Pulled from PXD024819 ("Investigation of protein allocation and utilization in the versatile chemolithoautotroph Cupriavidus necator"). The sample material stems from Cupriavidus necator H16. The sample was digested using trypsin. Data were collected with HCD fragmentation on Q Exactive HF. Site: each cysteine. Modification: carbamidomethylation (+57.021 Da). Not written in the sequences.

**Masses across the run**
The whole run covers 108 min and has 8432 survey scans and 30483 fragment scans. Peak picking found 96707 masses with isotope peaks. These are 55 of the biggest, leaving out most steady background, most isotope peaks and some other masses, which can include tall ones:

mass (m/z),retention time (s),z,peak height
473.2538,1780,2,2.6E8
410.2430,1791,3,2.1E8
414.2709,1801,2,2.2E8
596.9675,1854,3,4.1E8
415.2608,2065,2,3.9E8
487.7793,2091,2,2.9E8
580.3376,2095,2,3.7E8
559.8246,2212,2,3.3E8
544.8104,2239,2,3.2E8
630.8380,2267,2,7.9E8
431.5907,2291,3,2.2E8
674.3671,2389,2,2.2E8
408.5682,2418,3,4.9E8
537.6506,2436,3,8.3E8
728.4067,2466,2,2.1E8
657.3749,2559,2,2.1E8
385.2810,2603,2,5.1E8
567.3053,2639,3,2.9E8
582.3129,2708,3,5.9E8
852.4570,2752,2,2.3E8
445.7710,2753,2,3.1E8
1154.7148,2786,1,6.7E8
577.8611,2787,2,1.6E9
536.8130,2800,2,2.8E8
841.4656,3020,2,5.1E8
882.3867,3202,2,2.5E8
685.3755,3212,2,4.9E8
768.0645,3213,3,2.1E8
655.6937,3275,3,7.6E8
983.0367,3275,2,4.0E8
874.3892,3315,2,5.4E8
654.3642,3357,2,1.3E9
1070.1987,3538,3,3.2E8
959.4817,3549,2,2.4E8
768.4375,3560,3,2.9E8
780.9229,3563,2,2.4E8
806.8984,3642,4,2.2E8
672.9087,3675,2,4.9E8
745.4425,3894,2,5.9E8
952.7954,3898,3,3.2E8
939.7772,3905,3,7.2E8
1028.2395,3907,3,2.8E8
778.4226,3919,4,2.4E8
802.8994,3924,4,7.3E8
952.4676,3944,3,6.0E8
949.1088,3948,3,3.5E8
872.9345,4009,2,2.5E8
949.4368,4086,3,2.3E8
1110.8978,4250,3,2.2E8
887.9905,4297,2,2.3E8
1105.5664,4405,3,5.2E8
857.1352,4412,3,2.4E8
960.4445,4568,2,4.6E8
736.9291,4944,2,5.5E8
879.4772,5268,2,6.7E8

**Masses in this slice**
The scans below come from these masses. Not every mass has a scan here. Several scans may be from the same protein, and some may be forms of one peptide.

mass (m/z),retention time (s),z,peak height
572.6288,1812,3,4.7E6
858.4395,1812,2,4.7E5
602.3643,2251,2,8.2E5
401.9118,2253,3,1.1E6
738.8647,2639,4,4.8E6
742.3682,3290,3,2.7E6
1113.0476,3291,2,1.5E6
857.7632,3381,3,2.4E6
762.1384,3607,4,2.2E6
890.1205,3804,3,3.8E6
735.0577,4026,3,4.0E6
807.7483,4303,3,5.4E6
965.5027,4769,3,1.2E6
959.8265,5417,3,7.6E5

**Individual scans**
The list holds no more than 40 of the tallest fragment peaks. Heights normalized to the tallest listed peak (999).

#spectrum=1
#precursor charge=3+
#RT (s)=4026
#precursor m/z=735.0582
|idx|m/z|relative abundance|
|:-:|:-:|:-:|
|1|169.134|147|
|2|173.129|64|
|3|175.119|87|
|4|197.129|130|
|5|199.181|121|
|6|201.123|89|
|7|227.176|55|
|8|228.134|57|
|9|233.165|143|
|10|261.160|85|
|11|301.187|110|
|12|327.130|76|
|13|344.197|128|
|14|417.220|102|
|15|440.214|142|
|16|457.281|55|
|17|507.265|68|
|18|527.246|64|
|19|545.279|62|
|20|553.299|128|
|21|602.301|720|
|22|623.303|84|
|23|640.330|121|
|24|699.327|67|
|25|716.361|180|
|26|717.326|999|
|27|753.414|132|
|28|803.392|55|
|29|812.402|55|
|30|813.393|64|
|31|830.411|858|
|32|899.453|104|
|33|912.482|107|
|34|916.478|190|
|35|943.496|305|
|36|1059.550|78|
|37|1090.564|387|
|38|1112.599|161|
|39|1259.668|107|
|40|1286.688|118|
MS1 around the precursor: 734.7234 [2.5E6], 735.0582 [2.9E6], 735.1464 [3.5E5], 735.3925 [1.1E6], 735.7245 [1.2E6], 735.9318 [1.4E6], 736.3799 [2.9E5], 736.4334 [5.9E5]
What each peak is: no ion series assigned
Proposed peptide: unassigned

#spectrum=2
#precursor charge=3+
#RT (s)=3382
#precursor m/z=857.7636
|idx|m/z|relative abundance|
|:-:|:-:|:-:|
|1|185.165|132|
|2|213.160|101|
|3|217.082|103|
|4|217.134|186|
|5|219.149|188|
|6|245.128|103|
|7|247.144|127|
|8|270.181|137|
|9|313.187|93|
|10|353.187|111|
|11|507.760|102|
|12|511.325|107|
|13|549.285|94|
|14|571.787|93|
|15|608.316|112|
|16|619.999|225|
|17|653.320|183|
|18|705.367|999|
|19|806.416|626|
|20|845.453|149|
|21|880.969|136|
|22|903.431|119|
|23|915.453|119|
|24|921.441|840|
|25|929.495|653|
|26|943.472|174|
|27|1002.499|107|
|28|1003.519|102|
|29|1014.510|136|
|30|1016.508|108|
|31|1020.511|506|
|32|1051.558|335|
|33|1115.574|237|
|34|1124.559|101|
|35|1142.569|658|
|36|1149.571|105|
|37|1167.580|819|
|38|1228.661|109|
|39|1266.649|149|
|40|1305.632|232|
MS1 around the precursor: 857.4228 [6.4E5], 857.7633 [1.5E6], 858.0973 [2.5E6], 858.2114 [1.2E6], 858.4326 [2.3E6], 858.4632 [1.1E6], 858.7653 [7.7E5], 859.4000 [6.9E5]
What each peak is: 608.316 y5, 705.367 y6 +P, 353.187 y6(2+), 806.416 y7 +T, 921.441 y8 +D, 1020.511 y9 +V, 1167.580 y10 +F, 1266.649 y11 +V, 213.160 b2 +IV, 270.181 b3 +G, 511.325 b5 +IQ, 943.472 b9, 1014.510 b10 +A, 1142.569 b11 +Q, 1305.632 b12 +Y, 903.431 y8-H2O, 1002.499 y9-H2O, 1149.571 y10-H2O, 1124.559 b11-H2O, 185.165 a2, 217.082 int TD, 219.149 int VF-CO, 247.144 int VF
Proposed peptide: IVGIQTTDDAQYVFVDTPGFQTR - almost certain, 99%

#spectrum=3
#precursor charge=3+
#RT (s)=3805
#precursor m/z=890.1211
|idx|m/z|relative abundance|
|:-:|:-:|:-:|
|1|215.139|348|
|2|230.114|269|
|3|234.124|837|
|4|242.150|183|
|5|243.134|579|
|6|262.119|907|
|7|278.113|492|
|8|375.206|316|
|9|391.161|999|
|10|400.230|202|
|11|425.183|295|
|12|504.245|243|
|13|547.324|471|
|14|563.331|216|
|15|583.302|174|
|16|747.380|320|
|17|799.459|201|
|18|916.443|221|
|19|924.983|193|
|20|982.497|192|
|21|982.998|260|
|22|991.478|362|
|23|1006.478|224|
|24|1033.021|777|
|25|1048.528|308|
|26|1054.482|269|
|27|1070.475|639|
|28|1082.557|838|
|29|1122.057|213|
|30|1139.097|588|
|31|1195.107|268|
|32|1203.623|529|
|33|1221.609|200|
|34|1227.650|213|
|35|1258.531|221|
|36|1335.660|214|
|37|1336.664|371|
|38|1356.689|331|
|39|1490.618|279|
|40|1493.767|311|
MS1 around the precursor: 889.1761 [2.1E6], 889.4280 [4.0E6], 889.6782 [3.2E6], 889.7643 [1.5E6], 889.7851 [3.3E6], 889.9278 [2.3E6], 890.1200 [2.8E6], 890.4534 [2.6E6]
What each peak is: 563.331 y4, 799.459 y6 +HV, 400.230 y6(2+), 1227.650 y10, 1356.689 y11 +E, 747.380 y12(2+) +H, 924.983 y15(2+) +ELL, 982.497 y16(2+) +D, 1033.021 y17(2+) +T, 1082.557 y18(2+) +V, 1139.097 y19(2+) +I, 1203.623 y20(2+) +E, 262.119 b2 +NF, 391.161 b3 +E, 504.245 b4 +I, 1195.107 y20-NH3(2+), 234.124 a2, 215.139 int EI-CO, 242.150 int QL, 243.134 int EI, 375.206 int VFQ, 982.998 y16(2+) isotope
Proposed peptide: NFEIVTDELLHEDALEHVFQLR selected as M+1 - almost certain, 99%

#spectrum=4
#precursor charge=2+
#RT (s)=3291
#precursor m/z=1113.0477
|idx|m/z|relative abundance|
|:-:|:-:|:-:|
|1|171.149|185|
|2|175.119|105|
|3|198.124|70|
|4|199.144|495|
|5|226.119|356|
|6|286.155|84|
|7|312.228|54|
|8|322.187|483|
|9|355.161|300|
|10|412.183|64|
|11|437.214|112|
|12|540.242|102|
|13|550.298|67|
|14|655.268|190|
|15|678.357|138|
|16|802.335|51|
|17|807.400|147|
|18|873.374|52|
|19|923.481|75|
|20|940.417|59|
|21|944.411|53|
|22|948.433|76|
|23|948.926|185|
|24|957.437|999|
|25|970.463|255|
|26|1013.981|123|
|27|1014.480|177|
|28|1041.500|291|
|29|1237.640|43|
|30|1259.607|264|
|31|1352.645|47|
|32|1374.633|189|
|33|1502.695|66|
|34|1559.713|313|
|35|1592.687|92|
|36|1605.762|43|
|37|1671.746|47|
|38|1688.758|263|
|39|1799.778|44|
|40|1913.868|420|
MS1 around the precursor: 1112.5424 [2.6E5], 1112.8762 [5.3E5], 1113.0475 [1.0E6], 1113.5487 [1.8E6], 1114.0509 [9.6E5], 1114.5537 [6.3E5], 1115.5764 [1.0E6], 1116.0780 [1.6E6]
What each peak is: 175.119 y1 +R, 322.187 y2 +F, 437.214 y3 +D, 550.298 y4 +L, 678.357 y5 +Q, 807.400 y6 +E, 970.463 y7 +Y, 1041.500 y8 +A, 1259.607 y10 +FA, 1374.633 y11 +D, 1502.695 y12 +Q, 1559.713 y13 +G, 1688.758 y14 +E, 1913.868 y16 +PQ, 957.437 y16(2+), 1013.981 y17(2+) +I, 199.144 b2 +VV, 312.228 b3 +I, 1799.778 y15-NH3, 948.433 y16-H2O(2+), 948.926 y16-NH3(2+), 171.149 a2, 198.124 int PQ-CO, 226.119 int PQ, 355.161 int PQE, 412.183 int PQEG, 540.242 int PQEGQ, 655.268 int PQEGQD, 1014.480 y17(2+) isotope
Proposed peptide: VVIPQEGQDFAAYEQLDFR - almost certain, 99%

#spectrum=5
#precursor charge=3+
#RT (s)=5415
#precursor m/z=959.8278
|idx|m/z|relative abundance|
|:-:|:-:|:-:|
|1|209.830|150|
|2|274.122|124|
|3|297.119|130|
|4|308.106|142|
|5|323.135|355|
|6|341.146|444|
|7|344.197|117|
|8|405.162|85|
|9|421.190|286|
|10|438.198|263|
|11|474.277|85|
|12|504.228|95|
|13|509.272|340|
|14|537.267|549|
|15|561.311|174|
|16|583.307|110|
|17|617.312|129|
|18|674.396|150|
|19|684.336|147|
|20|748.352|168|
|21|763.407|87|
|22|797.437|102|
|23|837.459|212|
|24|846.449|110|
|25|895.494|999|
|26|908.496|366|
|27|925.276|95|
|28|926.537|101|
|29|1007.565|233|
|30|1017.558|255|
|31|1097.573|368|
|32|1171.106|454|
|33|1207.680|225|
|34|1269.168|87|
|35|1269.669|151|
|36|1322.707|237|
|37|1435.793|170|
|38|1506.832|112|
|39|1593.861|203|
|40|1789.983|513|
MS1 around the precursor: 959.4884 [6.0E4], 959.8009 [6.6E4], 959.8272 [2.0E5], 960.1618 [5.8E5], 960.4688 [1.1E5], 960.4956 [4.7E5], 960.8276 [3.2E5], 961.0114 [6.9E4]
What each peak is: 474.277 y5, 561.311 y6 +S, 674.396 y7 +L, 837.459 y8 +Y, 908.496 y9 +A, 1007.565 y10 +V, 1207.680 y12 +SL, 1322.707 y13 +D, 1435.793 y14 +L, 1506.832 y15 +A, 1593.861 y16 +S, 797.437 y16(2+), 1789.983 y18 +PV, 895.494 y18(2+), 1017.558 y20(2+) +LM, 1097.573 y21(2+) +C, 1171.106 y22(2+) +F, 1269.168 y24(2+) +PV, 846.449 y24(3+), 341.146 b3 +[-17.0265]-QTQ, 438.198 b4 +P, 537.267 b5 +V, 684.336 b6 +F, 323.135 b3-H2O, 509.272 a5, 274.122 int CL, 308.106 int FC, 344.197 int PVF, 405.162 int CLM, 421.190 int FCL, 504.228 int PVFC, 583.307 int PVSALD, 617.312 int PVFCL, 748.352 int PVFCLM, 1269.669 y24(2+) isotope
Proposed peptide: [-17.0265]-QTQPVFCLMPVSALDSLVAYLSGGGRK - almost certain, 99%

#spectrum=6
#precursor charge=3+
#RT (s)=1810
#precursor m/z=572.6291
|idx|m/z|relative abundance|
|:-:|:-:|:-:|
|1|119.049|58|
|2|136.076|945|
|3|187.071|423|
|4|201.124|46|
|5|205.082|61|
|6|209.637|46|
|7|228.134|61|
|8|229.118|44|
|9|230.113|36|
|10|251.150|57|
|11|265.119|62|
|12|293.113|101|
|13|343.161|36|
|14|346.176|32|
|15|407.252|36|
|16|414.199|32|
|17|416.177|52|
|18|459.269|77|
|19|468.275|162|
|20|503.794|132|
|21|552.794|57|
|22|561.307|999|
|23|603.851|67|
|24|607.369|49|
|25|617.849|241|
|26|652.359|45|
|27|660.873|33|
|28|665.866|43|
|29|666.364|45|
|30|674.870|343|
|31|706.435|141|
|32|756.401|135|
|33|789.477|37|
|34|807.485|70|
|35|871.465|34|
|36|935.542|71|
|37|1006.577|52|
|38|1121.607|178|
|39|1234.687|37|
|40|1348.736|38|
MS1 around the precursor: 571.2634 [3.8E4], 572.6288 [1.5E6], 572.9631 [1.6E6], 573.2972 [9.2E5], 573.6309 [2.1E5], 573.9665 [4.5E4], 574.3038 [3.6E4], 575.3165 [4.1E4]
What each peak is: 205.082 y2 +EG, 251.150 b2 +LH, 407.252 b3 +R, 607.369 b5 +VT, 706.435 b6 +V, 807.485 b7 +T, 935.542 b8 +Q, 468.275 b8(2+), 1006.577 b9 +A, 503.794 b9(2+), 1121.607 b10 +D, 561.307 b10(2+), 1234.687 b11 +L, 617.849 b11(2+), 1348.736 b12 +N, 674.870 b12(2+), 756.401 b13(2+) +Y, 187.071 y2-H2O, 789.477 b7-H2O, 459.269 b8-H2O(2+), 552.794 b10-NH3(2+), 665.866 b12-H2O(2+), 666.364 b12-NH3(2+), 201.124 int VT, 228.134 int LN, 229.118 int DL, 230.113 int TQ, 265.119 int YE-CO, 293.113 int YE, 343.161 int DLN, 414.199 int ADLN, 416.177 int TQAD, 136.076 immonium Y
Proposed peptide: LHRVTVTQADLNYEG - almost certain, 99%

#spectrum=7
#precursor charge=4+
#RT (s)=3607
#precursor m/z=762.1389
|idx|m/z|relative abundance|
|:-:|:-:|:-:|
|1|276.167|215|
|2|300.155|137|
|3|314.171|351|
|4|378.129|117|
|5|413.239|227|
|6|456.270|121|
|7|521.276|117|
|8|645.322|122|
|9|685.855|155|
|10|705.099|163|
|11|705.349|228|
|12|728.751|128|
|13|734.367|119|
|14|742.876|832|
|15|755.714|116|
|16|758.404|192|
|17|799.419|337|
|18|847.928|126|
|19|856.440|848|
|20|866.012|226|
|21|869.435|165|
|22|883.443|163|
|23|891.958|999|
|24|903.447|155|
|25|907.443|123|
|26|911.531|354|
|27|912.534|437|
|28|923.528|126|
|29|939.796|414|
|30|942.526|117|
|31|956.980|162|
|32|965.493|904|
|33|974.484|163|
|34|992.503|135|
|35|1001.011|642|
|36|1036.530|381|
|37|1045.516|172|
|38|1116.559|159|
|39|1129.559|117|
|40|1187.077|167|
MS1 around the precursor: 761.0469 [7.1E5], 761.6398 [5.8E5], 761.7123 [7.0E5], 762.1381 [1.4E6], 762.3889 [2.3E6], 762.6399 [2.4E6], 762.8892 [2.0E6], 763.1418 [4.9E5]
What each peak is: 276.167 y2 +TR, 799.419 y6, 521.276 y8(2+) +EL, 685.855 y11(2+) +TLD, 742.876 y12(2+) +N, 856.440 y14(2+) +NI, 891.958 y15(2+) +A, 965.493 y16(2+) +F, 1001.011 y17(2+) +A, 1036.530 y18(2+) +A, 1129.559 y20(2+) +DA, 1187.077 y21(2+) +D, 314.171 b3 +LAE, 413.239 b4 +V, 903.447 b8, 974.484 b9 +A, 1045.516 b10 +A, 1116.559 b11 +A, 734.367 y12-NH3(2+), 847.928 y14-NH3(2+), 883.443 y15-NH3(2+), 956.980 y16-NH3(2+), 992.503 y17-NH3(2+), 300.155 int AEV, 378.129 int FDD
Proposed peptide: LAEVLFDDAAAFANINTLDELRTHETR - almost certain, 99%

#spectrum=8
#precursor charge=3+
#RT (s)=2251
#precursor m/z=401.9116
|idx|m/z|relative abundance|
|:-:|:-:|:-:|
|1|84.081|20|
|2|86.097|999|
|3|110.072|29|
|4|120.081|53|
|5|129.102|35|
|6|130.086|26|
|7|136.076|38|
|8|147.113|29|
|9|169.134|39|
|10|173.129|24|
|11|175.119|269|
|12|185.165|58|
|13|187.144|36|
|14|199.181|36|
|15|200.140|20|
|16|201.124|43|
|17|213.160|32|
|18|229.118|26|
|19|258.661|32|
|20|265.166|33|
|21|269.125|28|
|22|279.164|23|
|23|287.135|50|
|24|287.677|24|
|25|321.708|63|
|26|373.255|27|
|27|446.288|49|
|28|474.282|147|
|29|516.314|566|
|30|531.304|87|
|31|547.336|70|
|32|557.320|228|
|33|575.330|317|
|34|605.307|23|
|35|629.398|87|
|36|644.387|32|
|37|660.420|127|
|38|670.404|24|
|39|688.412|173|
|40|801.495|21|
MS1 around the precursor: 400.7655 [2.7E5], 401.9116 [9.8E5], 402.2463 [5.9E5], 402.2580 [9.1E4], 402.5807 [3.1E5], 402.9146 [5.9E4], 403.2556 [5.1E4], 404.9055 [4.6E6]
What each peak is: 175.119 y1 +R, 516.314 y4 +LVE, 258.661 y4(2+), 629.398 y5 +I, 474.282 b4, 575.330 b5 +T, 688.412 b6 +I, 801.495 b7 +L, 287.135 y2-NH3, 120.081 b2-NH3(2+), 557.320 b5-H2O, 279.164 b5-H2O(2+), 670.404 b6-H2O, 446.288 a4, 547.336 a5, 660.420 a6, 185.165 int LV-CO, 201.124 int VE-CO, 213.160 int LV, 229.118 int VE, 86.097 immonium L/I
Proposed peptide: RVFATILVER - almost certain, 99%

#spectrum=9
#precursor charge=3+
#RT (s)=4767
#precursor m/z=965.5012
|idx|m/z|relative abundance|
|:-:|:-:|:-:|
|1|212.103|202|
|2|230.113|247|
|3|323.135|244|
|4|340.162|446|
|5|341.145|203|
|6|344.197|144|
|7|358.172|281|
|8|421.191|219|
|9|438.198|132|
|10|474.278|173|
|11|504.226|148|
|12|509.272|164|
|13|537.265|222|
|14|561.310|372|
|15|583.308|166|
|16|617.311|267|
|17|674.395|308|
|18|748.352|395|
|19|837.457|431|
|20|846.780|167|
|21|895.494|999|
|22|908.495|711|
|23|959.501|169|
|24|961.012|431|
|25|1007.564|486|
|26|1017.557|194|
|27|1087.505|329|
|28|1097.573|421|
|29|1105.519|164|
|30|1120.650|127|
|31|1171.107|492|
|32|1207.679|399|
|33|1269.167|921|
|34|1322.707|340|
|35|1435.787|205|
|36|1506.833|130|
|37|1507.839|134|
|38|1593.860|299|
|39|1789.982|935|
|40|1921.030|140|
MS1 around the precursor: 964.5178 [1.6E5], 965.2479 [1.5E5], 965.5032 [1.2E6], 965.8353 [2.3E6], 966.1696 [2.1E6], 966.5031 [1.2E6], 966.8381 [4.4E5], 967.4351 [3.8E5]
Against scan 5, the neutral mass is about 17.02 Da heavier. The peaks in common include that scan's y15, y16, y18, y18(2+), y20(2+), y21(2+), y22(2+) and y24(2+). Moved by the same mass: that scan's b3 to 358.172.
What each peak is: 474.278 y5, 561.310 y6 +S, 674.395 y7 +L, 837.457 y8 +Y, 908.495 y9 +A, 1007.564 y10 +V, 1120.650 y11 +L, 1207.679 y12 +S, 1322.707 y13 +D, 1435.787 y14 +L, 1506.833 y15 +A, 1593.860 y16 +S, 1789.982 y18 +PV, 895.494 y18(2+), 1921.030 y19 +M, 961.012 y19(2+), 1017.557 y20(2+) +L, 1097.573 y21(2+) +C, 1171.107 y22(2+) +F, 1269.167 y24(2+) +PV, 230.113 b2 +QT, 358.172 b3 +Q, 1105.519 b9, 212.103 b2-H2O, 340.162 b3-H2O, 341.145 b3-NH3, 438.198 b4-NH3, 537.265 b5-NH3, 1087.505 b9-H2O, 959.501 precursor-H2O(3+), 344.197 int PVF, 421.191 int FCL, 504.226 int PVFC, 583.308 int PVSALD, 617.311 int PVFCL, 748.352 int PVFCLM, 1507.839 y15 isotope
Proposed peptide: QTQPVFCLMPVSALDSLVAYLSGGGRK - almost certain, 99%

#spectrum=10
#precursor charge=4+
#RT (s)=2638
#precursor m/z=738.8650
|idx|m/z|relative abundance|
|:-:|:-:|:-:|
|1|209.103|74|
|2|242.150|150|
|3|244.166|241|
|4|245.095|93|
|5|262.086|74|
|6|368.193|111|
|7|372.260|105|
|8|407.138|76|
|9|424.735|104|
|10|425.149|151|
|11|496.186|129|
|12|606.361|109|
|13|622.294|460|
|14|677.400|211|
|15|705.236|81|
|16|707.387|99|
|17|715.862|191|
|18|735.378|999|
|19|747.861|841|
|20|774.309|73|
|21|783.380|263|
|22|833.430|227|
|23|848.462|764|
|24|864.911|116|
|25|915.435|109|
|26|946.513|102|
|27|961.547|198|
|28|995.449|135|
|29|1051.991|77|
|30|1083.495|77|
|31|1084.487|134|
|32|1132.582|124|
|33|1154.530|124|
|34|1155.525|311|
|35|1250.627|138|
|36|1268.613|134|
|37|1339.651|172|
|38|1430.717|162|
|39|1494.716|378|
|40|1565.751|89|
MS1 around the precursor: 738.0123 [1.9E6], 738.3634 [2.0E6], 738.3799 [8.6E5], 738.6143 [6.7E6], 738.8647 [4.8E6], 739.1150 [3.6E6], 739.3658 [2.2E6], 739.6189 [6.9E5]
What each peak is: 244.166 y2 +PK, 372.260 y3 +K, 606.361 y5 +AY, 677.400 y6 +A, 1250.627 y11, 1494.716 y13 +PM[+15.9949], 747.861 y13(2+), 1565.751 y14 +A, 783.380 y14(2+), 864.911 y15(2+) +Y, 915.435 y16(2+) +T, 995.449 y17(2+) +C, 1051.991 y18(2+) +I, 209.103 b2 +AH, 622.294 b6, 735.378 b7 +L, 368.193 b7(2+), 848.462 b8 +I, 424.735 b8(2+), 961.547 b9 +I, 1430.717 y13-CH4SO, 715.862 y13-CH4SO(2+), 707.387 a7, 242.150 int QL, 245.095 int PM[+15.9949], 262.086 int CT, 407.138 int CTY-H2O, 425.149 int CTY, 496.186 int CTYA, 705.236 int PM[+15.9949]SDEE
Proposed peptide: AHLGDQLIICTYAPM[+15.9949]SDEEIAAYKPK selected as M+2 - almost certain, 98%

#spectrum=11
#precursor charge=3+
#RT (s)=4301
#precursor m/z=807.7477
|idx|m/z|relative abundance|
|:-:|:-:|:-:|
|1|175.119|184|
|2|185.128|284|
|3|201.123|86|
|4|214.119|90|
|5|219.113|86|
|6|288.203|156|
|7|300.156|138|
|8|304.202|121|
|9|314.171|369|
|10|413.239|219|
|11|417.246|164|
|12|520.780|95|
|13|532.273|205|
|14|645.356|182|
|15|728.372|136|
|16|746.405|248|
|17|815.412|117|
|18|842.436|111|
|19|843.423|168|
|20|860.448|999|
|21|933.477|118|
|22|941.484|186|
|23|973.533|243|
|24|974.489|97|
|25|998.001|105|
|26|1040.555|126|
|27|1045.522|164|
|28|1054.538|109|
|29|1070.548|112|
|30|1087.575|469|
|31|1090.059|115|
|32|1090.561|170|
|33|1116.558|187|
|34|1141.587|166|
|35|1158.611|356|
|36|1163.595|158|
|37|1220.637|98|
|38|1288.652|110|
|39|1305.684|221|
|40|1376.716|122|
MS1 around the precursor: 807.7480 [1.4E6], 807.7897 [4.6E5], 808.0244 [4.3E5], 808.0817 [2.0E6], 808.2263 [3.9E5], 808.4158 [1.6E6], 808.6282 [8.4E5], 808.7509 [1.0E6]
Relative to scan 7, this peptide measures about 624.31 Da lighter. Shared peaks include scan 7's b3, b4, b9, b10 and b11. Moved by the same mass: scan 7's y6 to 175.119 (y1 here).
What each peak is: 175.119 y1 +R, 288.203 y2 +L, 417.246 y3 +E, 532.273 y4 +D, 645.356 y5 +L, 746.405 y6 +T, 860.448 y7 +N, 973.533 y8 +I, 1087.575 y9 +N, 1158.611 y10 +A, 1305.684 y11 +F, 1376.716 y12 +A, 1054.538 y19(2+), 185.128 b2 +LA, 314.171 b3 +E, 413.239 b4 +V, 974.489 b9, 1045.522 b10 +A, 1116.558 b11 +A, 842.436 y7-H2O, 843.423 y7-NH3, 1070.548 y9-NH3, 1141.587 y10-NH3, 1288.652 y11-NH3, 214.119 int AAA, 219.113 int AF, 300.156 int AEV
Proposed peptide: LAEVLFDDAAAFANINTLDELR - almost certain, 99%

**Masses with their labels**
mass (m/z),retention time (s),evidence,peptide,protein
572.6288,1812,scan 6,LHRVTVTQADLNYEG,panD
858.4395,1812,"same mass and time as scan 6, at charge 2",LHRVTVTQADLNYEG,panD
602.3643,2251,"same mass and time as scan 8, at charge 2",RVFATILVER,era
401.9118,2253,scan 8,RVFATILVER,era
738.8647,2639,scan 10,AHLGDQLIICTYAPM[+15.9949]SDEEIAAYKPK selected as M+2,panD
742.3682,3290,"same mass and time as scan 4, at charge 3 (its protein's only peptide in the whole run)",VVIPQEGQDFAAYEQLDFR,queE (rests on one peptide)
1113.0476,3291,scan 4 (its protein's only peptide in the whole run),VVIPQEGQDFAAYEQLDFR,queE (rests on one peptide)
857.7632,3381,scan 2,IVGIQTTDDAQYVFVDTPGFQTR,era
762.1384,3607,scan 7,LAEVLFDDAAAFANINTLDELRTHETR,mobA
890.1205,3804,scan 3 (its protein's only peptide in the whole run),NFEIVTDELLHEDALEHVFQLR selected as M+1,FadR family transcriptional regulator (Q0JYB3) (rests on one peptide)
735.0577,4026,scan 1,unknown,-
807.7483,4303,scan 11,LAEVLFDDAAAFANINTLDELR,mobA
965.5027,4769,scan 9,QTQPVFCLMPVSALDSLVAYLSGGGRK,mobA
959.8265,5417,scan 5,[-17.0265]-QTQPVFCLMPVSALDSLVAYLSGGGRK,mobA

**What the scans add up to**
- Scans 2 and 8: 2 peptides of GTPase Era (era, Q0K8N4). These scans cover residues 60-82 and 244-253 of its 312 residues.
- Scans 5, 7, 9 and 11: 3 peptides of Molybdenum cofactor guanylyltransferase (mobA, Q0K8K6). These scans cover residues 137-163 and 173-199 of its 199 residues.
- Scans 6 and 10: 2 peptides of Aspartate 1-decarboxylase (panD, Q9ZHI5). These scans cover residues 10-24 and 79-104 of its 120 residues.